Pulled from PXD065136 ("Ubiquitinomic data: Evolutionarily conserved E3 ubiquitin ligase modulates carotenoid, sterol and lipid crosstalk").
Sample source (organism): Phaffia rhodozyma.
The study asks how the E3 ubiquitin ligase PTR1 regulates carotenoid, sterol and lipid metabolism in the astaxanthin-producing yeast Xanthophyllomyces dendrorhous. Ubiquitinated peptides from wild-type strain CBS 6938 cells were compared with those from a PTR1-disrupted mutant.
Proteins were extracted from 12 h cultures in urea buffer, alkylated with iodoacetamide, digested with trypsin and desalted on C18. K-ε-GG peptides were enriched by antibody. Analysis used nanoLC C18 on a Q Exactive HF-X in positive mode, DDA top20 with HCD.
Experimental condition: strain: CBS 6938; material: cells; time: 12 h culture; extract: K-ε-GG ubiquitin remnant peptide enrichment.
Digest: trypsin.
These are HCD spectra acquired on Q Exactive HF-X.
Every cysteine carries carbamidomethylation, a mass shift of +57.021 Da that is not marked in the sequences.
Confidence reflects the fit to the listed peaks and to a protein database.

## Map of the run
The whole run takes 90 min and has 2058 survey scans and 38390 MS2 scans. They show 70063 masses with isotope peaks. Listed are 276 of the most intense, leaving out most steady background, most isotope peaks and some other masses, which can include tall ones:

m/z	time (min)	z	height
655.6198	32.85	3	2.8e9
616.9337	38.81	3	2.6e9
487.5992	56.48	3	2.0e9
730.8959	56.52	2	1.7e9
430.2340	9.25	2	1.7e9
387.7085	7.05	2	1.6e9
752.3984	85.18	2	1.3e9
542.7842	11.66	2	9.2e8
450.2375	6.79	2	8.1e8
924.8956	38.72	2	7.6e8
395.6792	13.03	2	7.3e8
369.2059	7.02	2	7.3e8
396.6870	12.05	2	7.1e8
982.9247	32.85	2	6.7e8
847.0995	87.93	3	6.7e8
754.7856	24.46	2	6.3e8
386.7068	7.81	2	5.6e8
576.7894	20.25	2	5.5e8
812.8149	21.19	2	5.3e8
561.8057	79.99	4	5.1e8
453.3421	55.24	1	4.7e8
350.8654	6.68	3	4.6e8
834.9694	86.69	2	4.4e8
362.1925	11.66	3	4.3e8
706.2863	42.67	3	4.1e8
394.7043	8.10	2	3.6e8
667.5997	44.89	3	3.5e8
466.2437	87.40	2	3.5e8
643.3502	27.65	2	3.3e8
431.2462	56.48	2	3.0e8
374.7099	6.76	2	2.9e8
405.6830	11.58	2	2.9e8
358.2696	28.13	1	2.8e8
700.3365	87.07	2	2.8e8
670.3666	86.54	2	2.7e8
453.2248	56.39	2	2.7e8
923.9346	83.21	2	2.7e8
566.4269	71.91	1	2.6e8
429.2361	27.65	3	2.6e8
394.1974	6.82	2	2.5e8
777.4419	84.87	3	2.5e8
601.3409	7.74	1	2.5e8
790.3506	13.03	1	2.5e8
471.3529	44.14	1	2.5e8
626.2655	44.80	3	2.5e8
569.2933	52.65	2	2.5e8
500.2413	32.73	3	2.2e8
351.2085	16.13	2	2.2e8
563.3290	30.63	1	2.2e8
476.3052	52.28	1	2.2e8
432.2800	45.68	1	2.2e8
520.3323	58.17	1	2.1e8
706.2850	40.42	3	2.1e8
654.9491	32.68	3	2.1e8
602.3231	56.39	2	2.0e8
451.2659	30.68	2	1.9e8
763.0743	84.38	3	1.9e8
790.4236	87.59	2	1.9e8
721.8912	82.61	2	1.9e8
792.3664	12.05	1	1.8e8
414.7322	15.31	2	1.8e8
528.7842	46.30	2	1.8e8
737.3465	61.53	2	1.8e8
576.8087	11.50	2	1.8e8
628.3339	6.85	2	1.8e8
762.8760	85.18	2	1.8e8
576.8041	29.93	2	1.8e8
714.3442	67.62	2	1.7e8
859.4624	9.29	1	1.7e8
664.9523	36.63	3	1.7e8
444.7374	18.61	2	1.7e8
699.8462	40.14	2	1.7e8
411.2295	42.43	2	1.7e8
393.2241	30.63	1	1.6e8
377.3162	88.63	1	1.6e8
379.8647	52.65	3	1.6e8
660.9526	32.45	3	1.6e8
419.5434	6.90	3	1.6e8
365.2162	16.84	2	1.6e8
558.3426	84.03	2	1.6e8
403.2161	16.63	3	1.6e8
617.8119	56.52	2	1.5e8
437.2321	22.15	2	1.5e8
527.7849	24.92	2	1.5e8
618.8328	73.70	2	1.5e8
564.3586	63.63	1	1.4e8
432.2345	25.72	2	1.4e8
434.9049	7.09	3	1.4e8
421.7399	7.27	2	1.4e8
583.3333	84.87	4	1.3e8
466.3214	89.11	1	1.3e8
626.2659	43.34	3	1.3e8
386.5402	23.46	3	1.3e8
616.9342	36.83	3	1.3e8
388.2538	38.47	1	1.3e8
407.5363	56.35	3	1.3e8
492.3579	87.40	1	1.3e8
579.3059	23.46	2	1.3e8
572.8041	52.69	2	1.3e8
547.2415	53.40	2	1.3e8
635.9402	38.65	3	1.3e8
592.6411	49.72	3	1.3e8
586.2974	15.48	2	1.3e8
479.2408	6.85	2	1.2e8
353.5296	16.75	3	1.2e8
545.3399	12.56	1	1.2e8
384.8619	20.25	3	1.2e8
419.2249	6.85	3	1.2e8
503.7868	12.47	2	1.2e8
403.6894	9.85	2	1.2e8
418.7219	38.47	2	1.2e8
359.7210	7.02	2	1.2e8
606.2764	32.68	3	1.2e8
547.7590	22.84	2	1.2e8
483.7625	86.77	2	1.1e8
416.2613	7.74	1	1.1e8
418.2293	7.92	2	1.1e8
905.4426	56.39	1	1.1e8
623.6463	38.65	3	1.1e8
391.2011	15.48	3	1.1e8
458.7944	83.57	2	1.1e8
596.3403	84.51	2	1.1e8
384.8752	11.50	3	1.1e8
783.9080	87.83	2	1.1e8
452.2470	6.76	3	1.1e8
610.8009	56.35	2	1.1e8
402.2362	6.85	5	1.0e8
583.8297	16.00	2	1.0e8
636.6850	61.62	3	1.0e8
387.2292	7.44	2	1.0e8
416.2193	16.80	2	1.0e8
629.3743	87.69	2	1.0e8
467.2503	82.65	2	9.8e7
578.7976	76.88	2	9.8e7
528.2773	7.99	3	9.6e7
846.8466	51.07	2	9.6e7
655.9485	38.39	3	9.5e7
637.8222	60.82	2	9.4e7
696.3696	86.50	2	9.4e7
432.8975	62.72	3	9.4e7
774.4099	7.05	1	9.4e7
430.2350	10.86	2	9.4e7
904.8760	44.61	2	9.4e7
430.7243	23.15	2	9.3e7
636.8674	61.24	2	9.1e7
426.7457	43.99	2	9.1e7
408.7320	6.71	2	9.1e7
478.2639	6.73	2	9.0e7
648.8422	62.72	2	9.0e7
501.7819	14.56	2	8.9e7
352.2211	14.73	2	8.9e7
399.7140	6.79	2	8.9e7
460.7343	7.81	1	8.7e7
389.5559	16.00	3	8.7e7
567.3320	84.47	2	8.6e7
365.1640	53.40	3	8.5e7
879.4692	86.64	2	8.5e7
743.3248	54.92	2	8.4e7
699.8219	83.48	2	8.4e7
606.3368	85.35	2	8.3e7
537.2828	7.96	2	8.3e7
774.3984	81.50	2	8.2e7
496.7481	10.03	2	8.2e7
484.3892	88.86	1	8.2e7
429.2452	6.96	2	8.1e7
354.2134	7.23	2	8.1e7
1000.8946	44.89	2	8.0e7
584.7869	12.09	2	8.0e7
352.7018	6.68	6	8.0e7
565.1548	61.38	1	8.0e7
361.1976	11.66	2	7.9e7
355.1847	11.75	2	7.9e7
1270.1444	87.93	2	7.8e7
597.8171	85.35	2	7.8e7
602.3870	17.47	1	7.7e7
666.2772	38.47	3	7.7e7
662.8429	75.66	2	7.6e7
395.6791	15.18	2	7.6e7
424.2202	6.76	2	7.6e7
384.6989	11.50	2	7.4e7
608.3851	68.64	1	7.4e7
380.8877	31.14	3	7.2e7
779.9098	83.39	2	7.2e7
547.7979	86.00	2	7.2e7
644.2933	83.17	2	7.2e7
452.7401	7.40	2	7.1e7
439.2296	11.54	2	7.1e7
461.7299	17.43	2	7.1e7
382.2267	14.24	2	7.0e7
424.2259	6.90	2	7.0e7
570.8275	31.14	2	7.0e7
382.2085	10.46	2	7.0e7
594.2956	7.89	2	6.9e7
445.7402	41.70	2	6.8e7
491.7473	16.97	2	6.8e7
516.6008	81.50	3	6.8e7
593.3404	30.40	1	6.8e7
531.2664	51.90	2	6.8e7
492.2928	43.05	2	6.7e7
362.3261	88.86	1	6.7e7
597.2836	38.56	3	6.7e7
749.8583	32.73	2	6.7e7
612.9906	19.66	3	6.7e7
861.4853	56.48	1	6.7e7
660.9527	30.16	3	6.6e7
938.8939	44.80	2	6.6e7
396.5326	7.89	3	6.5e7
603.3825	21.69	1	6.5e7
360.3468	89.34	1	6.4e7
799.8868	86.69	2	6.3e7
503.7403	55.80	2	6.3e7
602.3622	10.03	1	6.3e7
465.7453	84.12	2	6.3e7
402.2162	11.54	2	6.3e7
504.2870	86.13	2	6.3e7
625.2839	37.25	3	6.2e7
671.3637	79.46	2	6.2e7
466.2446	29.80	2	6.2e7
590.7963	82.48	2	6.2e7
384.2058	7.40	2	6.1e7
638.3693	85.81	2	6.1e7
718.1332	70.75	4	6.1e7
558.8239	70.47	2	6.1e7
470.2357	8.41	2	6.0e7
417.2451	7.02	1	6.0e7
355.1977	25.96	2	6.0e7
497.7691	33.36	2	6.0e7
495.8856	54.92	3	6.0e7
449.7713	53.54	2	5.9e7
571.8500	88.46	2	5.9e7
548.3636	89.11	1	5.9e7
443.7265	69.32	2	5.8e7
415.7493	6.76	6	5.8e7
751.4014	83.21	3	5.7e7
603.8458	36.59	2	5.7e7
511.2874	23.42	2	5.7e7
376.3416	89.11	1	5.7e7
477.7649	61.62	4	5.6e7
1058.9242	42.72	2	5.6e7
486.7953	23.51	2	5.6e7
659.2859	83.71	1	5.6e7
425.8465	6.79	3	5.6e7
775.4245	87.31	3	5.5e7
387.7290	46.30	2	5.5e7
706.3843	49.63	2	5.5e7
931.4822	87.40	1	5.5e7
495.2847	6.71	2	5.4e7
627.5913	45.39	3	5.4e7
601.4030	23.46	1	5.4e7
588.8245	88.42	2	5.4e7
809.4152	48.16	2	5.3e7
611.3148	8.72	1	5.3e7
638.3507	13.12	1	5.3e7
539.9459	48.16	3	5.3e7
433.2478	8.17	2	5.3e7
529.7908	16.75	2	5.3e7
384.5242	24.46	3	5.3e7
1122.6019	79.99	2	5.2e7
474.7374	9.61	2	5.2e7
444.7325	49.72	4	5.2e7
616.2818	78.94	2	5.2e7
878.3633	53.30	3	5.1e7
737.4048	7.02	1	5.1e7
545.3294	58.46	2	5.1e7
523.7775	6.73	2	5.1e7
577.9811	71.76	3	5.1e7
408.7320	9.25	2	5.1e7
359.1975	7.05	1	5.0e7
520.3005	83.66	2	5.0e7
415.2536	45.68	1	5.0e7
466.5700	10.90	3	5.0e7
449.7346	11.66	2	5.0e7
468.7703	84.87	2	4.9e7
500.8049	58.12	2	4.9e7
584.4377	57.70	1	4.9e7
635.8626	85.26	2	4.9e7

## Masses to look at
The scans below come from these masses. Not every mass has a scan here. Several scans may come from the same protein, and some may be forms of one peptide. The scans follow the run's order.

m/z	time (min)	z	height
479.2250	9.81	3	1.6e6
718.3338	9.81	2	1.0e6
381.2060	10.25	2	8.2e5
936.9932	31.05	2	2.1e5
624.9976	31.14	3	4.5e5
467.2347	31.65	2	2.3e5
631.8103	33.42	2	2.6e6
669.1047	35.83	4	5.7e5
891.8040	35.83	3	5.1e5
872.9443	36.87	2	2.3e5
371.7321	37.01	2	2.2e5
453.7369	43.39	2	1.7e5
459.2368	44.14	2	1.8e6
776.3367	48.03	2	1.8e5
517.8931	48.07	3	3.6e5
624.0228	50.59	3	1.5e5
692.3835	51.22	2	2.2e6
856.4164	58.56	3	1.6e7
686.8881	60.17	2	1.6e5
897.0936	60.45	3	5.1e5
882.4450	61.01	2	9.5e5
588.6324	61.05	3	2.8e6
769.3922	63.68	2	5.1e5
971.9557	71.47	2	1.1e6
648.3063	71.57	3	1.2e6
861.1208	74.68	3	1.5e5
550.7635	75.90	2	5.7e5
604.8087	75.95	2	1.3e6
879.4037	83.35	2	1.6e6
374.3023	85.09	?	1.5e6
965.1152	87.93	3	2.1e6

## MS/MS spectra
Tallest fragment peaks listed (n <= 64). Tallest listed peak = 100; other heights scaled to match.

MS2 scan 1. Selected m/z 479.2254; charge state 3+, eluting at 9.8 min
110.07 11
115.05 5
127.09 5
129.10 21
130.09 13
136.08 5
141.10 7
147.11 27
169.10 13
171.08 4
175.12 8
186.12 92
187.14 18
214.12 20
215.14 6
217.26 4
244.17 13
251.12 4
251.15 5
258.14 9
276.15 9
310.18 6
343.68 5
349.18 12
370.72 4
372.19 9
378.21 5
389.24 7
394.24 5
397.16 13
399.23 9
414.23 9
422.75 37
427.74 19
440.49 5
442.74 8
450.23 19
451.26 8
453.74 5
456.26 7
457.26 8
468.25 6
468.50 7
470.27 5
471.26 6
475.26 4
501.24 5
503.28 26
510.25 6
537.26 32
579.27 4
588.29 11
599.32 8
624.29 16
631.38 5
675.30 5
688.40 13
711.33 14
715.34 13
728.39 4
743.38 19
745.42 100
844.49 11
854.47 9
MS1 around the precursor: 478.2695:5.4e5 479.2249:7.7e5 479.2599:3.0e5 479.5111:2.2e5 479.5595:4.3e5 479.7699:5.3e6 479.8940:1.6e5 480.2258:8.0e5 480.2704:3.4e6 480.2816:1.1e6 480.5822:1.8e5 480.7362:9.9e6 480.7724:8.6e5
Ranking:
#1 MQHISQSSSTSSR (confidence 99%)
Source protein: Translation initiation factor 4F, ribosome/mRNA-bridging subunit (EIF-4G) (A0A0F7SGR1, Phaffia rhodozyma)
Labelled peaks: 110.07 -> immonium H; 175.12 -> y1; 349.18 -> y3; 397.16 -> b3; 450.23 -> y4; 510.25 -> b4; 537.26 -> y5; 579.27 -> b5-H2O; 624.29 -> y6; 711.33 -> y7

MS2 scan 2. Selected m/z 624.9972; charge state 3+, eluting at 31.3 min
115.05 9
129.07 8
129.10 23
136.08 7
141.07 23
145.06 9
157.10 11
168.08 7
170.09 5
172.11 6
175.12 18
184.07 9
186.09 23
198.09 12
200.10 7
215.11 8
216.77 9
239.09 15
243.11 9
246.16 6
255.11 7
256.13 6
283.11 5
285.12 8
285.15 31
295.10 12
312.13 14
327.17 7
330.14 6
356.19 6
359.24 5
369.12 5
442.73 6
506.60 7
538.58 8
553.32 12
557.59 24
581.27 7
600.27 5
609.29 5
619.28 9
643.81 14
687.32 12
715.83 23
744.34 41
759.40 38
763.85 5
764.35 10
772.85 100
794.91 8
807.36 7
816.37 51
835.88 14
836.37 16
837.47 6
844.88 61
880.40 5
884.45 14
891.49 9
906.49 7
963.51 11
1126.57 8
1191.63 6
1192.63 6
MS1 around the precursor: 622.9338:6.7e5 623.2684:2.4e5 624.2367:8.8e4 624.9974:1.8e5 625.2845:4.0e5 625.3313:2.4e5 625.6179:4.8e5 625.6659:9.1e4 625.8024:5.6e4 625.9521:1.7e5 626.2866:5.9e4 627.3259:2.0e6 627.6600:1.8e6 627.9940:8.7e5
Ranking:
#1 GVQAPSAAGGSVSASSAVNKK (confidence 90%)
Source protein: Translation initiation factor 4F, ribosome/mRNA-bridging subunit (EIF-4G) (A0A0F7SGR1, Phaffia rhodozyma)
Labelled peaks: 129.10 -> a2; 157.10 -> b2; 285.15 -> b3; 356.19 -> b4; 759.40 -> y17++; 794.91 -> y18++; 891.49 -> y9; 1191.63 -> y13; 1192.63 -> y13 isotope

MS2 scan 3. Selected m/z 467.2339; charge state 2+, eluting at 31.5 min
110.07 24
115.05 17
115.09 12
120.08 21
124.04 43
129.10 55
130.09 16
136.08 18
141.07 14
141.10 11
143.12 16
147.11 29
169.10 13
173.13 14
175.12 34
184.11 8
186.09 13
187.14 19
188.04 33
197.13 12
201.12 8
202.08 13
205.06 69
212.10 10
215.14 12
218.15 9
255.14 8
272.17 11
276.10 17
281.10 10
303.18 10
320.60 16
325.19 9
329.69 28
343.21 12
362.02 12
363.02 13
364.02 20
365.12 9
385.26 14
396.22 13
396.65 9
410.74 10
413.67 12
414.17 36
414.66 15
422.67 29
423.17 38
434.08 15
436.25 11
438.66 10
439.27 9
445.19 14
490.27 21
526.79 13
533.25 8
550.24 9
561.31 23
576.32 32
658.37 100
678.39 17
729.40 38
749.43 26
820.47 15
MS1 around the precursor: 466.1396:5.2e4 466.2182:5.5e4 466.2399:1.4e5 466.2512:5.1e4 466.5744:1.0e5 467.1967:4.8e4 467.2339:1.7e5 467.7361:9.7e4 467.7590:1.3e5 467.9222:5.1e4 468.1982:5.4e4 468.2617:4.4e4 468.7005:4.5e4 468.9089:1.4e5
Ranking:
#1 GM[Oxidation]APAFAPR (confidence 99%)
Source protein: Translation initiation factor 4F, ribosome/mRNA-bridging subunit (EIF-4G) (A0A0F7SGR1, Phaffia rhodozyma)
Labelled peaks: 120.08 -> immonium F; 141.07 -> b2-CH4SO; 175.12 -> y1; 205.06 -> b2; 212.10 -> b3-CH4SO; 255.14 -> y2-NH3; 272.17 -> y2; 276.10 -> b3; 329.69 -> y6++; 343.21 -> y3; 490.27 -> y4; 561.31 -> y5; 658.37 -> y6; 729.40 -> y7

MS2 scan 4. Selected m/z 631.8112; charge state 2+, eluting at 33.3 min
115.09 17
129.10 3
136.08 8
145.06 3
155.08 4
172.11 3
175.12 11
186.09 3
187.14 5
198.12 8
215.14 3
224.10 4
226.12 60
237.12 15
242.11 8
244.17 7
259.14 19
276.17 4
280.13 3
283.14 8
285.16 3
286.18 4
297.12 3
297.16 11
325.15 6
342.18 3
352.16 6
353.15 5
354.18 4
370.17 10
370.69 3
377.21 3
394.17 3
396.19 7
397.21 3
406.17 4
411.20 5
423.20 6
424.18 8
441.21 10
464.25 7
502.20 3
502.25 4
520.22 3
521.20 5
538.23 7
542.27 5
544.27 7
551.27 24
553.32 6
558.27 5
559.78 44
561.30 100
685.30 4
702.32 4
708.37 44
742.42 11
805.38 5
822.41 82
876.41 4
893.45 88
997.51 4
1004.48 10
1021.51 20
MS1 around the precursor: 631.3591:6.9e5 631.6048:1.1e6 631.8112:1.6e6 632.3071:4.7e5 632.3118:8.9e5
Ranking:
#1 SGPQANFPSTTR (confidence 99%)
Source protein: Translation initiation factor 4F, ribosome/mRNA-bridging subunit (EIF-4G) (A0A0F7SGR1, Phaffia rhodozyma)
Labelled peaks: 145.06 -> b2; 155.08 -> int(GP); 175.12 -> y1; 186.09 -> int(AN); 198.12 -> int(PQ-CO); 224.10 -> b3-H2O; 226.12 -> int(PQ); 242.11 -> b3; 259.14 -> y2-NH3; 276.17 -> y2; 283.14 -> int(GPQ); 297.16 -> int(PQA); 342.18 -> a4; 352.16 -> b4-H2O; 353.15 -> b4-NH3; 354.18 -> int(GPQA); 370.17 -> b4; 377.21 -> y3; 411.20 -> int(PQAN); 423.20 -> b5-H2O; 424.18 -> b5-NH3; 441.21 -> b5; 464.25 -> y4; 502.25 -> y9-H2O++; 538.23 -> b6-NH3; 544.27 -> y5-NH3; 551.27 -> y10-NH3++; 558.27 -> int(PQANF); 559.78 -> y10++; 561.30 -> y5; 685.30 -> b7-NH3; 702.32 -> b7; 708.37 -> y6; 805.38 -> y7-NH3; 822.41 -> y7; 876.41 -> y8-NH3; 893.45 -> y8; 1004.48 -> y9-NH3; 1021.51 -> y9

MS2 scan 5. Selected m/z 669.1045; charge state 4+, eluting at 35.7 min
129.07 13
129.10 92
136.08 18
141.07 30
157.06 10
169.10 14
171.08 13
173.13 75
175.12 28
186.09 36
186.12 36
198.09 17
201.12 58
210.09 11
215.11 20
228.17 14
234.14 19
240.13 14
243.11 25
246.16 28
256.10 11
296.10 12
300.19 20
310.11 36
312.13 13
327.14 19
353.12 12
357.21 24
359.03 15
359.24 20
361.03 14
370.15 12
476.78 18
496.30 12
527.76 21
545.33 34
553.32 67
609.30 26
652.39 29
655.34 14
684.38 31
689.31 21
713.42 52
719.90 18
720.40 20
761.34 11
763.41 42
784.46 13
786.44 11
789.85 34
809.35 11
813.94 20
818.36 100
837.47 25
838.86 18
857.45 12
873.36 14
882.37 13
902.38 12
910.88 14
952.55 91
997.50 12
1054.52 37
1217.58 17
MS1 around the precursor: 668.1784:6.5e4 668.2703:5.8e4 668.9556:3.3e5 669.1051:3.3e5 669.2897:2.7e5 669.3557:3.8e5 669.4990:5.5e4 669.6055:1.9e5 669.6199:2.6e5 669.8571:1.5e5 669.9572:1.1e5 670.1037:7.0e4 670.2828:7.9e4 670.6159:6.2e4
Ranking:
#1 SLVKPSSSSSSTSATEGKPAAPAPTISK (confidence 90%)
Source protein: Translation initiation factor 4F, ribosome/mRNA-bridging subunit (EIF-4G) (A0A0F7SGR1, Phaffia rhodozyma)
Labelled peaks: 129.10 -> y1-H2O; 173.13 -> a2; 201.12 -> b2; 234.14 -> y2; 240.13 -> int(PAA); 300.19 -> b3; 357.21 -> y7++; 476.78 -> y10++; 545.33 -> y5; 609.30 -> b13-H2O++; 684.38 -> y14++; 713.42 -> y7; 719.90 -> y15++; 720.40 -> y15++ isotope; 763.41 -> y16++; 784.46 -> y8; 786.44 -> b8; 813.94 -> y17++; 857.45 -> y18++; 952.55 -> y10

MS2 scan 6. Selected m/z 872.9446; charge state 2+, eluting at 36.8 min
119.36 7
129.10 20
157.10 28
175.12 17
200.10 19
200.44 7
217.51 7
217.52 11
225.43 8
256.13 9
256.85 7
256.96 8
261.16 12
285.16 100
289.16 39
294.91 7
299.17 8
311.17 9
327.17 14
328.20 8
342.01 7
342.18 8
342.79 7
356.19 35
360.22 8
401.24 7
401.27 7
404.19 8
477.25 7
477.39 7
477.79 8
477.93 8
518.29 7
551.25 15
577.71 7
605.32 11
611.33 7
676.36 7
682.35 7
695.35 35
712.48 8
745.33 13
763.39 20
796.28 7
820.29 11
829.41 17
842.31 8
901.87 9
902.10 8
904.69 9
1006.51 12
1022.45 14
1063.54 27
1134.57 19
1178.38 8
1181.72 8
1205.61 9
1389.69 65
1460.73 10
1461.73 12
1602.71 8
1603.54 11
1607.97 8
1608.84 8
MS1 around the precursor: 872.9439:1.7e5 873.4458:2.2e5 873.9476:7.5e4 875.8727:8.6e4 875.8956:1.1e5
Relative to scan 2, the neutral mass is about 128.10 Da lighter. Shared peaks include that scan's b2, b3 and b4. Moved by the same mass, divided by the ion's charge: that scan's y9 to 763.39 (y8 here), y13 to 1063.54 (y12 here), y17++ to 695.35 (y16++ here).
Ranking:
#1 GVQAPSAAGGSVSASSAVNK (confidence 99%)
Source protein: Translation initiation factor 4F, ribosome/mRNA-bridging subunit (EIF-4G) (A0A0F7SGR1, Phaffia rhodozyma)
Labelled peaks: 129.10 -> a2; 157.10 -> b2; 200.10 -> int(QA); 256.13 -> int(APS); 261.16 -> y2; 285.16 -> b3; 299.17 -> int(VQA); 327.17 -> int(APSA); 328.20 -> a4; 356.19 -> b4; 360.22 -> y3; 518.29 -> y5; 605.32 -> y6; 676.36 -> y7; 682.35 -> b8; 695.35 -> y16++; 763.39 -> y8; 1006.51 -> y11; 1063.54 -> y12; 1134.57 -> y13; 1205.61 -> y14; 1389.69 -> y16; 1460.73 -> y17; 1461.73 -> y17 isotope

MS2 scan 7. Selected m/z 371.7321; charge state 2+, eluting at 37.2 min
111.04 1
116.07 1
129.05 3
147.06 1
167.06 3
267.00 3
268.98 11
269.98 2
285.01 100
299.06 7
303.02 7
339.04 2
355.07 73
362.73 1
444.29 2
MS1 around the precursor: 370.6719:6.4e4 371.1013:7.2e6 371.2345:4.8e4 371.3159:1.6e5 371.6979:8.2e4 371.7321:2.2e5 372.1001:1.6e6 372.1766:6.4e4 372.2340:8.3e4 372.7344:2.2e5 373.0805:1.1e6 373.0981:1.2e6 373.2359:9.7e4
Ranking:
#1 QGLGLVR (confidence 60%)
Source protein: Translation initiation factor 4F, ribosome/mRNA-bridging subunit (EIF-4G) (A0A0F7SGR1, Phaffia rhodozyma), if the peptide is right
Labelled peaks: 362.73 -> precursor-H2O++; 444.29 -> y4

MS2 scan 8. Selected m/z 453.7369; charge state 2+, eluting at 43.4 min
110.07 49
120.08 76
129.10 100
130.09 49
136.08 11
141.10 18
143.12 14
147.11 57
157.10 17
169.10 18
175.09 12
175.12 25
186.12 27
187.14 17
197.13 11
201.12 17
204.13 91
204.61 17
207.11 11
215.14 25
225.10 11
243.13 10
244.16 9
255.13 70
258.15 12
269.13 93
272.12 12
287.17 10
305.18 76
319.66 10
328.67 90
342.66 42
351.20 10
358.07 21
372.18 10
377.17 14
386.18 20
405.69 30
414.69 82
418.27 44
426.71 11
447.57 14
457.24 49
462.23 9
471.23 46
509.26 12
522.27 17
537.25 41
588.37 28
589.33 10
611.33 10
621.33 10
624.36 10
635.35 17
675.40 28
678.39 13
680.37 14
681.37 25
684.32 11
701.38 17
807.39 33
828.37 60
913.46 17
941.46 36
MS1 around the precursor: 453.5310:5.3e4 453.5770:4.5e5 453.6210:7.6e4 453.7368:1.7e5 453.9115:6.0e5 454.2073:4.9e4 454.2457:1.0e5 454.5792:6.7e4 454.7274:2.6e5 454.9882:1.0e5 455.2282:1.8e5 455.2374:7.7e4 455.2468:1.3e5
Ranking:
#1 VGDLGNFGK (confidence 99%)
Source protein: Translation initiation factor 4F, ribosome/mRNA-bridging subunit (EIF-4G) (A0A0F7SGR1, Phaffia rhodozyma)
Labelled peaks: 120.08 -> immonium F; 129.10 -> a2; 130.09 -> y1-NH3; 147.11 -> y1; 157.10 -> b2; 186.12 -> y2-H2O; 204.13 -> y2; 272.12 -> b3; 351.20 -> y3; 522.27 -> y5; 635.35 -> y6; 807.39 -> y8
Another precursor seems to contribute: HRNEFSGILTGK, charge 3, m/z 453.58; its peaks: 305.18 -> y3; 418.27 -> y4; 537.25 -> b4; 588.37 -> y6; 675.40 -> y7; 684.32 -> b5; 828.37 -> b7; 941.46 -> b8

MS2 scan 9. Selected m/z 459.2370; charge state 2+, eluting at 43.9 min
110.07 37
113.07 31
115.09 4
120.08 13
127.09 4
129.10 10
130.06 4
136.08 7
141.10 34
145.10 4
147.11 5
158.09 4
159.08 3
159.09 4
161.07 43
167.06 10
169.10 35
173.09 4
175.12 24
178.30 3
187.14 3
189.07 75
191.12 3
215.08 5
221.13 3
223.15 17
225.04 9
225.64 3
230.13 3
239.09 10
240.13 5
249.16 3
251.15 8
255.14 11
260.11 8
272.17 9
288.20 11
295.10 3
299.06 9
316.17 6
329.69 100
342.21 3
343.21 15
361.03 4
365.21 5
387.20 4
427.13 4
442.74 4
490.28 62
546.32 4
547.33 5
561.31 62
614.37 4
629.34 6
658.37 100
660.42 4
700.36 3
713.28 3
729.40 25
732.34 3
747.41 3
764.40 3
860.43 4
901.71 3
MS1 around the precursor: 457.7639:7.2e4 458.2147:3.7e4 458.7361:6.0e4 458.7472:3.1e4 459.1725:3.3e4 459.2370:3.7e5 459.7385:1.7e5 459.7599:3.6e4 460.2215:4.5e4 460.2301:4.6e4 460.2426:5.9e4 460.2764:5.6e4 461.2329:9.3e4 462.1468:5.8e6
Relative to scan 3, the neutral mass is about 15.99 Da lighter. The peaks in common include that scan's y1, y2, y3, y4, y5, y6, y6++ and y7. Moved by the same mass: scan 3's b2 to 189.07, b3 to 260.11.
Ranking:
#1 GMAPAFAPR (confidence 99%)
Source protein: Translation initiation factor 4F, ribosome/mRNA-bridging subunit (EIF-4G) (A0A0F7SGR1, Phaffia rhodozyma)
Labelled peaks: 120.08 -> immonium F; 141.10 -> int(AP-CO); 158.09 -> y1-NH3; 161.07 -> a2; 169.10 -> int(AP); 175.12 -> y1; 189.07 -> b2; 240.13 -> int(APA); 255.14 -> y2-NH3; 260.11 -> b3; 272.17 -> y2; 316.17 -> int(PAF); 329.69 -> y6++; 343.21 -> y3; 365.21 -> y7++; 387.20 -> int(APAF); 490.28 -> y4; 561.31 -> y5; 658.37 -> y6; 729.40 -> y7

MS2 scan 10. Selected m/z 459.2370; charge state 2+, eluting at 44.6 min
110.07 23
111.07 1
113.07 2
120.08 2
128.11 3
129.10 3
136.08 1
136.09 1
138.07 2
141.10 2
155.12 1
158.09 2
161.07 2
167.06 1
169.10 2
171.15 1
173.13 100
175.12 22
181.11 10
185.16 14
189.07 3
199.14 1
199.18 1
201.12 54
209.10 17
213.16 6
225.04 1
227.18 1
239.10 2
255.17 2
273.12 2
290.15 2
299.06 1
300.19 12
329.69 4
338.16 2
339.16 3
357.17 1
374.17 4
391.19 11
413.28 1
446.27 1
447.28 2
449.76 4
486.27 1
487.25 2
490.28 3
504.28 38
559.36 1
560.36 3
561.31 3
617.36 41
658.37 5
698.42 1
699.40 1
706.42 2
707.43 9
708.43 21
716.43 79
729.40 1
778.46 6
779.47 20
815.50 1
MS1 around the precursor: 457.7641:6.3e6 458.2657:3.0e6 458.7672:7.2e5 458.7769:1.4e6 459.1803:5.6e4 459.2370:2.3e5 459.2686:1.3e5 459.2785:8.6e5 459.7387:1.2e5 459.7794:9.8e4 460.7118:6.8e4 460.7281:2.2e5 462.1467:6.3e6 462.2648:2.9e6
Same precursor as scan 9. Recurring here: that scan's b2, y1, y4, y5, y6, y6++ and y7.
Ranking:
#1 GMAPAFAPR (confidence 90%)
Source protein: Translation initiation factor 4F, ribosome/mRNA-bridging subunit (EIF-4G) (A0A0F7SGR1, Phaffia rhodozyma)
Labelled peaks: 120.08 -> immonium F; 158.09 -> y1-NH3; 161.07 -> a2; 175.12 -> y1; 189.07 -> b2; 329.69 -> y6++; 490.28 -> y4; 561.31 -> y5; 658.37 -> y6; 729.40 -> y7
Another precursor seems to contribute: TVVILTDR, charge 2, m/z 458.78; its peaks: 201.12 -> b2; 290.15 -> y2; 300.19 -> b3; 391.19 -> y3; 413.28 -> b4; 504.28 -> y4; 617.36 -> y5; 716.43 -> y6; 815.50 -> y7

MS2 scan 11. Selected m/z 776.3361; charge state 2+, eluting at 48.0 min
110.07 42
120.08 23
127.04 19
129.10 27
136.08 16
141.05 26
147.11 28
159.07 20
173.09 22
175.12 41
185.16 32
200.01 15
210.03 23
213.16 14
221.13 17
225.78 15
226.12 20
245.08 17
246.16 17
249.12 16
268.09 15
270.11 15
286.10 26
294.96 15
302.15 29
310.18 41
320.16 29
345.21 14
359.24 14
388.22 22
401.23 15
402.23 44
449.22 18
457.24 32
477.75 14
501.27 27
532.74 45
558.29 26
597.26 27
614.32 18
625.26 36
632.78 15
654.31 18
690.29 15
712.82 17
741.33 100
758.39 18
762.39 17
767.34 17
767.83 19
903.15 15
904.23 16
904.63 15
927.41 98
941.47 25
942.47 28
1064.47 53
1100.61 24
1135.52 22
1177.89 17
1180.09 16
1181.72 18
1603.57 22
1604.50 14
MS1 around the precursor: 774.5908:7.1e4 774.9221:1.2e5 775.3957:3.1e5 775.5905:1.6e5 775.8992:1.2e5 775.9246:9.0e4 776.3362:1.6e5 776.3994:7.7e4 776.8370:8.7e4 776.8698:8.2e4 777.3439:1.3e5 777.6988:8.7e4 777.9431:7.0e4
Ranking:
#1 ATDEAHWSNMYAR (confidence 99%)
Source protein: Translation initiation factor 4F, ribosome/mRNA-bridging subunit (EIF-4G) (A0A0F7SGR1, Phaffia rhodozyma)
Labelled peaks: 110.07 -> immonium H; 136.08 -> immonium Y; 173.09 -> b2; 175.12 -> y1; 246.16 -> y2; 270.11 -> b3-H2O; 532.74 -> y8++; 597.26 -> a6; 625.26 -> b6; 632.78 -> y10++; 654.31 -> y5; 690.29 -> y11++; 741.33 -> y6; 767.34 -> precursor-H2O++; 927.41 -> y7; 1064.47 -> y8; 1135.52 -> y9

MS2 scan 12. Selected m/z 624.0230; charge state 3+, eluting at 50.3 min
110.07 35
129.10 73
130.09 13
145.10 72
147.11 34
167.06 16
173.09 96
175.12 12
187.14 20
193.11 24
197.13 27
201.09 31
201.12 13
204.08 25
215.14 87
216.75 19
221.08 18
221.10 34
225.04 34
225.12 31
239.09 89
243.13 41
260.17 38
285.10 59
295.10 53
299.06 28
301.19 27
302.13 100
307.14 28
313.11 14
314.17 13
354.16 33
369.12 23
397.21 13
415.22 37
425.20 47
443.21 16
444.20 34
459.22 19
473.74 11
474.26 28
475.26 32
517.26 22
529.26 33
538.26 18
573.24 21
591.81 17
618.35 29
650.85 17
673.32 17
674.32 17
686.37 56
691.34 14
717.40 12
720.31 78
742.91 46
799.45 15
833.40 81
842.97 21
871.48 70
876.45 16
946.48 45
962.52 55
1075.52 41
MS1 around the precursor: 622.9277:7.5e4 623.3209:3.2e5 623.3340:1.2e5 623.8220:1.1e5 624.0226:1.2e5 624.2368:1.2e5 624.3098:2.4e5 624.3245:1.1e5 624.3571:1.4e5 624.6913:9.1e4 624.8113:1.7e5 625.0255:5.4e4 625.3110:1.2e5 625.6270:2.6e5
Ranking:
#1 KGSLLASGRPISEGVSVGR (confidence 90%)
Source protein: Translation initiation factor 4F, ribosome/mRNA-bridging subunit (EIF-4G) (A0A0F7SGR1, Phaffia rhodozyma)
Labelled peaks: 175.12 -> y1; 618.35 -> precursor-NH3+++; 650.85 -> y13++; 686.37 -> y14++; 742.91 -> y15++; 799.45 -> y16++; 842.97 -> y17++; 871.48 -> y18++
Another precursor seems to contribute: TAELLFEHCK, charge 2, m/z 624.31; its peaks: 147.11 -> y1; 173.09 -> b2; 302.13 -> b3; 307.14 -> y2; 415.22 -> b4; 444.20 -> y3; 573.24 -> y4; 720.31 -> y5; 833.40 -> y6; 946.48 -> y7; 1075.52 -> y8

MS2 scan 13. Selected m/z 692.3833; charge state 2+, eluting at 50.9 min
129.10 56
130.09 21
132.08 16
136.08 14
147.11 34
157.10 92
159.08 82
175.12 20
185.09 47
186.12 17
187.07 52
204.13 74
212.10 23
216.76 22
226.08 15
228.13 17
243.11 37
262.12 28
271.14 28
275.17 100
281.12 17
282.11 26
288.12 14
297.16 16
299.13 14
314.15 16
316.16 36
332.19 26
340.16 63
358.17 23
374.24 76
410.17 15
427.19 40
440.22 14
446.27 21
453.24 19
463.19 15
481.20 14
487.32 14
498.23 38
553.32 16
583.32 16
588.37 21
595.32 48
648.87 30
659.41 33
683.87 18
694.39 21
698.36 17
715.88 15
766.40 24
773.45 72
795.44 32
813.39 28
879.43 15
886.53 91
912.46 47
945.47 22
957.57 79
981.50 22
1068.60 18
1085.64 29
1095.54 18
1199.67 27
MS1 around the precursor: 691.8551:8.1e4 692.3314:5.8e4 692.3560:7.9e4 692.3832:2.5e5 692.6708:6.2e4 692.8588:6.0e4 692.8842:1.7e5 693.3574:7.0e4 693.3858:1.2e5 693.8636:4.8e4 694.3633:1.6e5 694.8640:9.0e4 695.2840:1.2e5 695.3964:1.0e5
Ranking:
#1 SPNQALNATIVAGK (confidence 99%)
Source protein: Translation initiation factor 4F, ribosome/mRNA-bridging subunit (EIF-4G) (A0A0F7SGR1, Phaffia rhodozyma)
Labelled peaks: 129.10 -> y1-H2O; 130.09 -> y1-NH3; 147.11 -> y1; 157.10 -> a2; 185.09 -> b2; 186.12 -> y2-H2O; 204.13 -> y2; 212.10 -> int(PN); 228.13 -> int(LN); 243.11 -> int(NQ); 271.14 -> a3; 275.17 -> y3; 281.12 -> b3-H2O; 282.11 -> b3-NH3; 299.13 -> b3; 314.15 -> int(NQA); 340.16 -> int(PNQ); 374.24 -> y4; 410.17 -> b4-NH3; 427.19 -> b4; 481.20 -> b5-NH3; 487.32 -> y5; 498.23 -> b5; 588.37 -> y6; 648.87 -> y13++; 659.41 -> y7; 683.87 -> precursor-NH3++; 773.45 -> y8; 879.43 -> b9-H2O; 886.53 -> y9; 957.57 -> y10; 1068.60 -> y11-NH3; 1085.64 -> y11; 1199.67 -> y12
Another precursor seems to contribute: TGENGETVGSYLR, charge 2, m/z 691.83; its peaks: 159.08 -> b2; 175.12 -> y1; 288.12 -> b3; 595.32 -> y5; 694.39 -> y6; 795.44 -> y7; 981.50 -> y9; 1095.54 -> y10

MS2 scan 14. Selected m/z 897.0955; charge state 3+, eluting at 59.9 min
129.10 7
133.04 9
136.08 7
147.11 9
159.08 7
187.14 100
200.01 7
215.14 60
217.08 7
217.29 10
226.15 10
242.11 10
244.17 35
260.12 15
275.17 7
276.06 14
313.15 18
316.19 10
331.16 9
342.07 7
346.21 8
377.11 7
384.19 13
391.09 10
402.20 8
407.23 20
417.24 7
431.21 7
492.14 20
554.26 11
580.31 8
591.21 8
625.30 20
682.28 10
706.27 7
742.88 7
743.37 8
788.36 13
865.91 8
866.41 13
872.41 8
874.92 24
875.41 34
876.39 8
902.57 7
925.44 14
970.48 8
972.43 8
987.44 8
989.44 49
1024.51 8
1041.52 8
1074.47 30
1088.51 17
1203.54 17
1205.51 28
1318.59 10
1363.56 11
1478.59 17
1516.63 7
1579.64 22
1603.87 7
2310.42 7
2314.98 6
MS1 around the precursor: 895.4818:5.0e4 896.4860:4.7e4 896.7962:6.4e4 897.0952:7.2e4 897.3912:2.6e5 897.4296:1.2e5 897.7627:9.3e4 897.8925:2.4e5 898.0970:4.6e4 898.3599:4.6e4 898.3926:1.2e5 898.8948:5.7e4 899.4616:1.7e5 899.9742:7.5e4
Ranking:
#1 TGTAASEKPKEEAALMSDEYYAAQK (confidence 99%)
Source protein: Translation initiation factor 4F, ribosome/mRNA-bridging subunit (EIF-4G) (A0A0F7SGR1, Phaffia rhodozyma)
Labelled peaks: 129.10 -> y1-H2O; 136.08 -> immonium Y; 147.11 -> y1; 159.08 -> b2; 242.11 -> b3-H2O; 260.12 -> b3; 275.17 -> y2; 313.15 -> b4-H2O; 331.16 -> b4; 346.21 -> y3; 384.19 -> b5-H2O; 402.20 -> b5; 417.24 -> y4; 580.31 -> y5; 742.88 -> b15++; 743.37 -> y6; 872.41 -> y7; 987.44 -> y8; 1074.47 -> y9; 1205.51 -> y10; 1318.59 -> y11
Another precursor seems to contribute: TITDCDVNSYAM[Oxidation]YPK, charge 2, m/z 897.39; its peaks: 215.14 -> b2; 244.17 -> y2; 316.19 -> b3; 407.23 -> y3; 431.21 -> b4; 554.26 -> y4; 625.30 -> y5; 706.27 -> b6; 788.36 -> y6; 989.44 -> y8; 1088.51 -> y9; 1203.54 -> y10; 1363.56 -> y11; 1478.59 -> y12; 1579.64 -> y13

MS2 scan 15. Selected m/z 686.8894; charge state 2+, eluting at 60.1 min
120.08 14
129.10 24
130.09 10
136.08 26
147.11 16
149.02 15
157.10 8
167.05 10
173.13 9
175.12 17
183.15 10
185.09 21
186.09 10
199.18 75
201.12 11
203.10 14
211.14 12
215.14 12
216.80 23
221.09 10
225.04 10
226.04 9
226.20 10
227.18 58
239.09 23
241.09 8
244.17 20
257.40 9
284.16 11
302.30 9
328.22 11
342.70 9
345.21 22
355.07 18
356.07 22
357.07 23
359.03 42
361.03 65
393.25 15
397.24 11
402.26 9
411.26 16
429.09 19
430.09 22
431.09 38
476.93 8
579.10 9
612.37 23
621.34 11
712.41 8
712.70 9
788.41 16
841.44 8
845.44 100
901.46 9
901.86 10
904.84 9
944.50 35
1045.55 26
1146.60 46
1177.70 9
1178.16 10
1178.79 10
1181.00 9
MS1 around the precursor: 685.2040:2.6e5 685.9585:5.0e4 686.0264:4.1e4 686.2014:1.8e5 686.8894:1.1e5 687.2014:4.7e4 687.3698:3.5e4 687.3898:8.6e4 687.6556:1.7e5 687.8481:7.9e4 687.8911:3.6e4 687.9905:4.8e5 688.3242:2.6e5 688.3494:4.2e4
Ranking:
#1 LLTTVGSQLDTPK (confidence 99%)
Source protein: Translation initiation factor 4F, ribosome/mRNA-bridging subunit (EIF-4G) (A0A0F7SGR1, Phaffia rhodozyma)
Labelled peaks: 129.10 -> y1-H2O; 130.09 -> y1-NH3; 147.11 -> y1; 199.18 -> a2; 227.18 -> b2; 244.17 -> y2; 328.22 -> b3; 345.21 -> y3; 411.26 -> b4-H2O; 621.34 -> y12-H2O++; 788.41 -> y7; 845.44 -> y8; 944.50 -> y9; 1045.55 -> y10; 1146.60 -> y11

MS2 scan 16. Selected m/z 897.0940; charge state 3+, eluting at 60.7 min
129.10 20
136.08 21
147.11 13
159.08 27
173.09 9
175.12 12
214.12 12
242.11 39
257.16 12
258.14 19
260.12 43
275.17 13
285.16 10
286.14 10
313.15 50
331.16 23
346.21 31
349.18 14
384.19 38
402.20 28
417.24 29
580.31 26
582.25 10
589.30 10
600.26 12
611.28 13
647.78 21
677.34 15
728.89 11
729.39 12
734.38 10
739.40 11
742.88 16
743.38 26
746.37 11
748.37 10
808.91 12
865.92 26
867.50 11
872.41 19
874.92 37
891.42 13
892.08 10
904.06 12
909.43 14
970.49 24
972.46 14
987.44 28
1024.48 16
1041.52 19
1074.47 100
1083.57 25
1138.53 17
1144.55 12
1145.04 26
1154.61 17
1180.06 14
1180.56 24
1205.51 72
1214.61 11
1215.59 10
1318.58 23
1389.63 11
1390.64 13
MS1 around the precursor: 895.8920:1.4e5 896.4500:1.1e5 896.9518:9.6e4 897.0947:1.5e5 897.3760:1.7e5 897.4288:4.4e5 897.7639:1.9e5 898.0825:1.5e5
The same precursor as scan 14. Shared peaks include scan 14's y3, y4, y5, y6, y7, y8, y9 and y10.
Ranking:
#1 TGTAASEKPKEEAALMSDEYYAAQK (confidence 99%)
Source protein: Translation initiation factor 4F, ribosome/mRNA-bridging subunit (EIF-4G) (A0A0F7SGR1, Phaffia rhodozyma)
Labelled peaks: 129.10 -> y1-H2O; 136.08 -> immonium Y; 147.11 -> y1; 159.08 -> b2; 173.09 -> int(TA); 242.11 -> b3-H2O; 257.16 -> y2-H2O; 258.14 -> y2-NH3; 260.12 -> b3; 275.17 -> y2; 313.15 -> b4-H2O; 331.16 -> b4; 346.21 -> y3; 384.19 -> b5-H2O; 402.20 -> b5; 417.24 -> y4; 580.31 -> y5; 600.26 -> b7-H2O; 677.34 -> b14-H2O++; 742.88 -> b15++; 743.38 -> y6; 746.37 -> b8; 872.41 -> y7; 891.42 -> precursor-NH3+++; 909.43 -> b18++; 972.46 -> y17++; 987.44 -> y8; 1074.47 -> y9; 1144.55 -> y20++; 1180.06 -> y21++; 1180.56 -> y21++ isotope; 1205.51 -> y10; 1215.59 -> y22++; 1389.63 -> y12; 1390.64 -> y12 isotope

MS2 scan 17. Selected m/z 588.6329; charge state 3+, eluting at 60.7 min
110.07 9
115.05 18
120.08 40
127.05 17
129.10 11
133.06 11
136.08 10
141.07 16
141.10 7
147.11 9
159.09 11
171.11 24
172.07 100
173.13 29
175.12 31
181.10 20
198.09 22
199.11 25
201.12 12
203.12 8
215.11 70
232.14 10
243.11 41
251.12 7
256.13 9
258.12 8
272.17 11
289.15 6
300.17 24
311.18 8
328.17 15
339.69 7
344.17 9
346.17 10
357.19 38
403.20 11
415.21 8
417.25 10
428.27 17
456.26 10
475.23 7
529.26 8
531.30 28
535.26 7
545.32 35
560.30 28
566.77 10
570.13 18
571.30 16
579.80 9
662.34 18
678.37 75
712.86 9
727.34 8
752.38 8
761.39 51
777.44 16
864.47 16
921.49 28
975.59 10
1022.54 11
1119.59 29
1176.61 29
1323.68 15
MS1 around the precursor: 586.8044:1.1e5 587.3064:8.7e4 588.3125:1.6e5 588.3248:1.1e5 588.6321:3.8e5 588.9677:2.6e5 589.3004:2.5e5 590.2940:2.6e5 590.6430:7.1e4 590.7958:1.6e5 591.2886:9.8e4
Ranking:
#1 GGGAPTFGPTGSVFNK[GG]R (confidence 99%)
Source protein: Translation initiation factor 4F, ribosome/mRNA-bridging subunit (EIF-4G) (A0A0F7SGR1, Phaffia rhodozyma)
Labelled peaks: 115.05 -> b2; 120.08 -> immonium F; 171.11 -> int(PT-CO); 172.07 -> b3; 175.12 -> y1; 181.10 -> int(PT-H2O); 199.11 -> int(PT); 215.11 -> a4; 243.11 -> b4; 256.13 -> int(GPT); 328.17 -> int(PTF-H2O); 339.69 -> y4++; 346.17 -> int(PTF); 403.20 -> int(PTFG); 417.25 -> y2; 531.30 -> y3; 560.30 -> y9++; 579.80 -> y10-H2O++; 662.34 -> y11++; 678.37 -> y4; 712.86 -> y12++; 752.38 -> y13-H2O++; 761.39 -> y13++; 777.44 -> y5; 864.47 -> y6; 921.49 -> y7; 1022.54 -> y8; 1119.59 -> y9; 1176.61 -> y10; 1323.68 -> y11

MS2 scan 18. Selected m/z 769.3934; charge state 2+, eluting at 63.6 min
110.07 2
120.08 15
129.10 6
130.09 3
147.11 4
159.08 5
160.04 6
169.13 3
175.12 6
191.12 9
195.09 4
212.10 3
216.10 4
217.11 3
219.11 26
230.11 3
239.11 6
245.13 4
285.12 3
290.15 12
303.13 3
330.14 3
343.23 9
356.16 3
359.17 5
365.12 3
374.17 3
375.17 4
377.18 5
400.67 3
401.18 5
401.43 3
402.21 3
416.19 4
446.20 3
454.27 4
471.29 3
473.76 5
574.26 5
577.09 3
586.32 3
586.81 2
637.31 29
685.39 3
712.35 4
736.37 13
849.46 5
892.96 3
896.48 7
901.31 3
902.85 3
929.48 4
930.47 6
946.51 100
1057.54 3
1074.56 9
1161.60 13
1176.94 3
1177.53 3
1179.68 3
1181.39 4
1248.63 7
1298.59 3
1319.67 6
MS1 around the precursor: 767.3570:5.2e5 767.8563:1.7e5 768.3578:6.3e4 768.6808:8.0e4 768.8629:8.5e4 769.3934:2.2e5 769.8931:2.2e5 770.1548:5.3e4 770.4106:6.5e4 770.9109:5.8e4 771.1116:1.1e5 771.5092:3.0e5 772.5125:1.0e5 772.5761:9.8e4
Ranking:
#1 FAASSQPLVGGNSFR (confidence 99%)
Source protein: Translation initiation factor 4F, ribosome/mRNA-bridging subunit (EIF-4G) (A0A0F7SGR1, Phaffia rhodozyma)
Labelled peaks: 120.08 -> immonium F; 159.08 -> int(AS); 175.12 -> y1; 191.12 -> a2; 212.10 -> int(AAS-H2O); 216.10 -> int(SQ); 219.11 -> b2; 230.11 -> int(AAS); 285.12 -> int(SSQ-H2O); 290.15 -> b3; 303.13 -> int(SSQ); 359.17 -> b4-H2O; 374.17 -> int(ASSQ); 377.18 -> b4; 446.20 -> b5-H2O; 473.76 -> y9++; 574.26 -> b6-H2O; 637.31 -> y6; 736.37 -> y7; 849.46 -> y8; 929.48 -> y9-NH3; 946.51 -> y9; 1057.54 -> y10-NH3; 1074.56 -> y10; 1161.60 -> y11; 1248.63 -> y12; 1319.67 -> y13

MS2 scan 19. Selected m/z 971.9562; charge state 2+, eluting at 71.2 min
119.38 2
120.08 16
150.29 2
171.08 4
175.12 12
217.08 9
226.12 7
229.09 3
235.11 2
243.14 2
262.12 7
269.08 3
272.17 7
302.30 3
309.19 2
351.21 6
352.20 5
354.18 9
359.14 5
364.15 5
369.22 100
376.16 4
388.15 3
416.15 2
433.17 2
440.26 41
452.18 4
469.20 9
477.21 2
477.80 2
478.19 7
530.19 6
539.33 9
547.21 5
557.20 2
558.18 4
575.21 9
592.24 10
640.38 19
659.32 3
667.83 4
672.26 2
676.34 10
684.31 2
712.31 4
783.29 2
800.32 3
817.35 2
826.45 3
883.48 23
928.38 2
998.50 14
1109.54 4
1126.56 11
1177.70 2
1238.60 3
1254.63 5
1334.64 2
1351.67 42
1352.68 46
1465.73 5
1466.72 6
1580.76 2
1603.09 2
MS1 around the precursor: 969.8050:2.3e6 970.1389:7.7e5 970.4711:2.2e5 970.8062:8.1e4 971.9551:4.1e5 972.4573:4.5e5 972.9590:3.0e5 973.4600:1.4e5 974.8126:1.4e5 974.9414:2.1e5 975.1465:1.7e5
Ranking:
#1 TDFNNPQQDGWTVAPPR (confidence 99%)
Source protein: Translation initiation factor 4F, ribosome/mRNA-bridging subunit (EIF-4G) (A0A0F7SGR1, Phaffia rhodozyma)
Labelled peaks: 120.08 -> immonium F; 175.12 -> y1; 217.08 -> b2; 226.12 -> int(PQ); 229.09 -> int(NN); 262.12 -> int(FN); 272.17 -> y2; 351.21 -> y3-H2O; 352.20 -> y3-NH3; 354.18 -> int(PQQ); 359.14 -> int(DGW); 364.15 -> b3; 369.22 -> y3; 376.16 -> int(FNN); 440.26 -> y4; 469.20 -> int(PQQD); 478.19 -> b4; 539.33 -> y5; 575.21 -> b5-NH3; 592.24 -> b5; 640.38 -> y6; 667.83 -> y12-NH3++; 672.26 -> b6-NH3; 676.34 -> y12++; 712.31 -> int(PQQDGW); 800.32 -> b7-NH3; 817.35 -> b7; 826.45 -> y7; 883.48 -> y8; 928.38 -> b8-NH3; 998.50 -> y9; 1109.54 -> y10-NH3; 1126.56 -> y10; 1254.63 -> y11; 1334.64 -> y12-NH3; 1351.67 -> y12; 1352.68 -> y12 isotope; 1465.73 -> y13; 1466.72 -> y13 isotope

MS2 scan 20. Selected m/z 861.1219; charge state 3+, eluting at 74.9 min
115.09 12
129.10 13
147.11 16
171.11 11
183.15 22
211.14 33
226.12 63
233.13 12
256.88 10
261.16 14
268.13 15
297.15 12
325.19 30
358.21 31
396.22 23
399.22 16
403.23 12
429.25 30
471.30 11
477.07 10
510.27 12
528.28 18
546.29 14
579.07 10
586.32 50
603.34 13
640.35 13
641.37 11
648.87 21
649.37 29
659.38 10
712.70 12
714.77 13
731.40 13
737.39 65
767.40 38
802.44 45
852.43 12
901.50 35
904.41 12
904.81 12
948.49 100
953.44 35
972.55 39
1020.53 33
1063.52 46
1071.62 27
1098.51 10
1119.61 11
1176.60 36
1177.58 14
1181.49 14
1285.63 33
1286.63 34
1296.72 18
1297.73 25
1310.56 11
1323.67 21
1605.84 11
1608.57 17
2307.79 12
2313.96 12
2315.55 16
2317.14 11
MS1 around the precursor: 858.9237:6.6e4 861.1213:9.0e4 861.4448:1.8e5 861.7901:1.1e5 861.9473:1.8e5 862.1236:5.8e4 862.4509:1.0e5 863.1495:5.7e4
Ranking:
#1 SKAEPVTEDASVAPQVAVAQSLNAAK (confidence 90%)
Source protein: Translation initiation factor 4F, ribosome/mRNA-bridging subunit (EIF-4G) (A0A0F7SGR1, Phaffia rhodozyma)
Labelled peaks: 129.10 -> y1-H2O; 147.11 -> y1; 297.15 -> int(APQ); 325.19 -> int(PQV); 396.22 -> int(VAPQ); 403.23 -> y4; 586.32 -> y6-NH3; 603.34 -> y6; 640.35 -> y13-NH3++; 648.87 -> y13++; 649.37 -> y13++ isotope; 731.40 -> y7; 802.44 -> y8; 972.55 -> y10; 1071.62 -> y11; 1285.63 -> b13; 1286.63 -> b13 isotope; 1296.72 -> y13; 1297.73 -> y13 isotope
Another precursor seems to contribute: TSPLFIDPNPPNPANK, charge 2, m/z 861.45; its peaks: 261.16 -> y2; 399.22 -> b4; 429.25 -> y4; 546.29 -> b5; 659.38 -> b6; 737.39 -> y7; 948.49 -> y9; 1063.52 -> y10; 1176.60 -> y11; 1323.67 -> y12

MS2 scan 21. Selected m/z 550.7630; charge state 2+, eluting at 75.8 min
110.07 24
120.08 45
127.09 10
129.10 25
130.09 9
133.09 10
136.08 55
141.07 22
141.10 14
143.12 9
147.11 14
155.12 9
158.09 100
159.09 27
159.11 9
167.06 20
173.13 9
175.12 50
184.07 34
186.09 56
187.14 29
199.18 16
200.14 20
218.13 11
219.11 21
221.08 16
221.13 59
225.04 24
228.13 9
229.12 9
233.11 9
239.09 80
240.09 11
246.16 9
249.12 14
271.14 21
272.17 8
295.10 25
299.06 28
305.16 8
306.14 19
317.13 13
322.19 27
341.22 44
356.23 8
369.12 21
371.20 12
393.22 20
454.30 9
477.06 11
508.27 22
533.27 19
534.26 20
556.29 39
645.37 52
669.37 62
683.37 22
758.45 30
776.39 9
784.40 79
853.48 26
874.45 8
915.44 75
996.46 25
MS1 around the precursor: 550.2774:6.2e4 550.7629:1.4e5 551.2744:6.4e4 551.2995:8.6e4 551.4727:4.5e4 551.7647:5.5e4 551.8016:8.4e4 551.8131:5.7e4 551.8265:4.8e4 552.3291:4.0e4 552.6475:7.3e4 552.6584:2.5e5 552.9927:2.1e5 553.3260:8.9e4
Ranking:
#1 NAMDLYFAR (confidence 99%)
Source protein: Translation initiation factor 4F, ribosome/mRNA-bridging subunit (EIF-4G) (A0A0F7SGR1, Phaffia rhodozyma)
Labelled peaks: 120.08 -> immonium F; 136.08 -> immonium Y; 158.09 -> a2; 175.12 -> y1; 186.09 -> b2; 246.16 -> y2; 317.13 -> b3; 393.22 -> y3; 556.29 -> y4; 669.37 -> y5; 784.40 -> y6; 915.44 -> y7
Another precursor seems to contribute: TFGIGGDLPPK, charge 2, m/z 551.30; its peaks: 147.11 -> y1; 249.12 -> b2; 306.14 -> b3; 341.22 -> y3; 454.30 -> y4; 533.27 -> b6; 683.37 -> y7; 853.48 -> y9

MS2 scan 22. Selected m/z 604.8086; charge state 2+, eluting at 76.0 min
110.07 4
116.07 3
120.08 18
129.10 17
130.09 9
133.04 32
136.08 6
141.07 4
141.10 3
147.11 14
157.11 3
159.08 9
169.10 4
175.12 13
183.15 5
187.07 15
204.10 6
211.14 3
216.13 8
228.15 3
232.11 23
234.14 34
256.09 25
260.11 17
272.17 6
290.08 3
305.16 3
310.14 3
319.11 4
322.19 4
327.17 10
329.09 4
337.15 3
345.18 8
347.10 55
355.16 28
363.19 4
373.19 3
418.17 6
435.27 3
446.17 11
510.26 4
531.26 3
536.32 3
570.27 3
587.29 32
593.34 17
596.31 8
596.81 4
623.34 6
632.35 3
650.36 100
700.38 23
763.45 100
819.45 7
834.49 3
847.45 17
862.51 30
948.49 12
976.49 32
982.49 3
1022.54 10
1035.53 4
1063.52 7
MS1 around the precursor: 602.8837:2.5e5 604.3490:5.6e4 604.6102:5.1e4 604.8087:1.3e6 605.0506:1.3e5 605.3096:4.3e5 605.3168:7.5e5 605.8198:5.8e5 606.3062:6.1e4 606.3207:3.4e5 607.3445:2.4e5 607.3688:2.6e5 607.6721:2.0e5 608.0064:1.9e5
Ranking:
#1 GECVIGGTLFR (confidence 99%)
Source protein: Translation initiation factor 4F, ribosome/mRNA-bridging subunit (EIF-4G) (A0A0F7SGR1, Phaffia rhodozyma)
Labelled peaks: 120.08 -> immonium F; 133.04 -> immonium C(cam); 157.11 -> y1-H2O; 159.08 -> a2; 175.12 -> y1; 187.07 -> b2; 232.11 -> int(CV-CO); 260.11 -> int(CV); 290.08 -> int(EC); 305.16 -> y2-NH3; 319.11 -> a3; 322.19 -> y2; 329.09 -> b3-H2O; 347.10 -> b3; 373.19 -> int(CVI); 418.17 -> a4; 435.27 -> y3; 446.17 -> b4; 536.32 -> y4; 593.34 -> y5; 632.35 -> y6-H2O; 650.36 -> y6; 763.45 -> y7; 862.51 -> y8; 1022.54 -> y9

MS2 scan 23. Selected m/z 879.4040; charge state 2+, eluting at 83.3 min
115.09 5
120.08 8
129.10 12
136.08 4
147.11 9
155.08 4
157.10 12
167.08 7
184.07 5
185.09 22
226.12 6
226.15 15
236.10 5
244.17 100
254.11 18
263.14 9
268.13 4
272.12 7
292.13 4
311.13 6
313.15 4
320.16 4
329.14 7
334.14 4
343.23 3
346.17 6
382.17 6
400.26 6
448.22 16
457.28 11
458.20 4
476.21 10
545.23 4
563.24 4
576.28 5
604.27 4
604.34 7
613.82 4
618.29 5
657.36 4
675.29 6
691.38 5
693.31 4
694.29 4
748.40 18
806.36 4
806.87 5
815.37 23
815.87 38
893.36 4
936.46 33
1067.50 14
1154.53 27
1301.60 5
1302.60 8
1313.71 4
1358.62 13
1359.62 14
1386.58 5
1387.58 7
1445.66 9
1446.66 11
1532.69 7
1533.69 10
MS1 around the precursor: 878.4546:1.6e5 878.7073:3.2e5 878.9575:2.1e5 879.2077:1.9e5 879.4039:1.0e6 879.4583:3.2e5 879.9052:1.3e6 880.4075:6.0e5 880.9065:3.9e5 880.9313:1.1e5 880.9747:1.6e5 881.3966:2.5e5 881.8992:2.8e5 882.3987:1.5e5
Ranking:
#1 GAPSSGFSMGMGSFGGVPK (confidence 99%)
Source protein: Translation initiation factor 4F, ribosome/mRNA-bridging subunit (EIF-4G) (A0A0F7SGR1, Phaffia rhodozyma)
Labelled peaks: 120.08 -> immonium F; 129.10 -> y1-H2O; 147.11 -> y1; 157.10 -> int(GV); 167.08 -> int(PS-H2O); 185.09 -> int(PS); 226.12 -> b3; 226.15 -> y2-H2O; 244.17 -> y2; 254.11 -> int(PSS-H2O); 272.12 -> int(PSS); 292.13 -> int(SGF); 313.15 -> b4; 329.14 -> int(PSSG); 343.23 -> y3; 382.17 -> b5-H2O; 400.26 -> y4; 457.28 -> y5; 476.21 -> int(PSSGF); 563.24 -> int(PSSGFS); 576.28 -> a7; 604.27 -> b7; 604.34 -> y6; 691.38 -> y7; 748.40 -> y8; 806.87 -> y17-NH3++; 815.37 -> y17++; 815.87 -> y17++ isotope; 936.46 -> y10; 1067.50 -> y11; 1154.53 -> y12; 1301.60 -> y13; 1302.60 -> y13 isotope; 1358.62 -> y14; 1359.62 -> y14 isotope; 1445.66 -> y15; 1446.66 -> y15 isotope; 1532.69 -> y16; 1533.69 -> y16 isotope

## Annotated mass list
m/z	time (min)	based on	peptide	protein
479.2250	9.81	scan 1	MQHISQSSSTSSR	Translation initiation factor 4F, ribosome/mRNA-bridging subunit (EIF-4G) (A0A0F7SGR1)
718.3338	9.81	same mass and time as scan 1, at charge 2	MQHISQSSSTSSR	Translation initiation factor 4F, ribosome/mRNA-bridging subunit (EIF-4G) (A0A0F7SGR1)
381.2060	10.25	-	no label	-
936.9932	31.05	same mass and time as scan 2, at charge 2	GVQAPSAAGGSVSASSAVNKK	Translation initiation factor 4F, ribosome/mRNA-bridging subunit (EIF-4G) (A0A0F7SGR1)
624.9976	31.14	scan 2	GVQAPSAAGGSVSASSAVNKK	Translation initiation factor 4F, ribosome/mRNA-bridging subunit (EIF-4G) (A0A0F7SGR1)
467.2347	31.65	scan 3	GM[Oxidation]APAFAPR	Translation initiation factor 4F, ribosome/mRNA-bridging subunit (EIF-4G) (A0A0F7SGR1)
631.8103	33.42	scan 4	SGPQANFPSTTR	Translation initiation factor 4F, ribosome/mRNA-bridging subunit (EIF-4G) (A0A0F7SGR1)
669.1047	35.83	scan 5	SLVKPSSSSSSTSATEGKPAAPAPTISK	Translation initiation factor 4F, ribosome/mRNA-bridging subunit (EIF-4G) (A0A0F7SGR1)
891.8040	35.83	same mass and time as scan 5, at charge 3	SLVKPSSSSSSTSATEGKPAAPAPTISK	Translation initiation factor 4F, ribosome/mRNA-bridging subunit (EIF-4G) (A0A0F7SGR1)
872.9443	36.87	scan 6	GVQAPSAAGGSVSASSAVNK	Translation initiation factor 4F, ribosome/mRNA-bridging subunit (EIF-4G) (A0A0F7SGR1)
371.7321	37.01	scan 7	QGLGLVR (uncertain)	Translation initiation factor 4F, ribosome/mRNA-bridging subunit (EIF-4G) (A0A0F7SGR1), if the peptide is right
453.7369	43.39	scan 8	VGDLGNFGK	Translation initiation factor 4F, ribosome/mRNA-bridging subunit (EIF-4G) (A0A0F7SGR1)
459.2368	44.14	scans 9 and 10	GMAPAFAPR	Translation initiation factor 4F, ribosome/mRNA-bridging subunit (EIF-4G) (A0A0F7SGR1)
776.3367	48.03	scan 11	ATDEAHWSNMYAR	Translation initiation factor 4F, ribosome/mRNA-bridging subunit (EIF-4G) (A0A0F7SGR1)
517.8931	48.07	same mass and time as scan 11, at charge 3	ATDEAHWSNMYAR	Translation initiation factor 4F, ribosome/mRNA-bridging subunit (EIF-4G) (A0A0F7SGR1)
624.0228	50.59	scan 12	KGSLLASGRPISEGVSVGR	Translation initiation factor 4F, ribosome/mRNA-bridging subunit (EIF-4G) (A0A0F7SGR1)
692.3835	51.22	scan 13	SPNQALNATIVAGK	Translation initiation factor 4F, ribosome/mRNA-bridging subunit (EIF-4G) (A0A0F7SGR1)
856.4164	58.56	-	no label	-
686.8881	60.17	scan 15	LLTTVGSQLDTPK	Translation initiation factor 4F, ribosome/mRNA-bridging subunit (EIF-4G) (A0A0F7SGR1)
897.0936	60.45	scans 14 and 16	TGTAASEKPKEEAALMSDEYYAAQK	Translation initiation factor 4F, ribosome/mRNA-bridging subunit (EIF-4G) (A0A0F7SGR1)
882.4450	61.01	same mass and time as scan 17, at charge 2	GGGAPTFGPTGSVFNK[GG]R	Translation initiation factor 4F, ribosome/mRNA-bridging subunit (EIF-4G) (A0A0F7SGR1)
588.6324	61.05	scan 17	GGGAPTFGPTGSVFNK[GG]R	Translation initiation factor 4F, ribosome/mRNA-bridging subunit (EIF-4G) (A0A0F7SGR1)
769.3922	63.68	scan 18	FAASSQPLVGGNSFR	Translation initiation factor 4F, ribosome/mRNA-bridging subunit (EIF-4G) (A0A0F7SGR1)
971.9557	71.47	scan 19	TDFNNPQQDGWTVAPPR	Translation initiation factor 4F, ribosome/mRNA-bridging subunit (EIF-4G) (A0A0F7SGR1)
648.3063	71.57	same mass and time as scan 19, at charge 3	TDFNNPQQDGWTVAPPR	Translation initiation factor 4F, ribosome/mRNA-bridging subunit (EIF-4G) (A0A0F7SGR1)
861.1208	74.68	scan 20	SKAEPVTEDASVAPQVAVAQSLNAAK	Translation initiation factor 4F, ribosome/mRNA-bridging subunit (EIF-4G) (A0A0F7SGR1)
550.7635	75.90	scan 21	NAMDLYFAR	Translation initiation factor 4F, ribosome/mRNA-bridging subunit (EIF-4G) (A0A0F7SGR1)
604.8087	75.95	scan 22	GECVIGGTLFR	Translation initiation factor 4F, ribosome/mRNA-bridging subunit (EIF-4G) (A0A0F7SGR1)
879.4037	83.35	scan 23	GAPSSGFSMGMGSFGGVPK	Translation initiation factor 4F, ribosome/mRNA-bridging subunit (EIF-4G) (A0A0F7SGR1)
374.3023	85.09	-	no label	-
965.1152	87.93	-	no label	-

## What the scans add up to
- Scans 1, 2, 3, 4, 5, 6, 8, 9, 10, 11, 12, 13, 14, 15, 16, 17, 18, 19, 20, 21, 22 and 23: 19 peptides of Translation initiation factor 4F, ribosome/mRNA-bridging subunit (EIF-4G) (A0A0F7SGR1, Phaffia rhodozyma). These scans cover residues 69-108, 542-550, 569-596, 814-839, 855-868, 918-948, 954-968, 1102-1114, 1137-1147, 1203-1227, 1278-1290, 1293-1314, 1383-1399, 1404-1412 and 1417-1433 of its 1692 residues. Scan 7 may belong here too.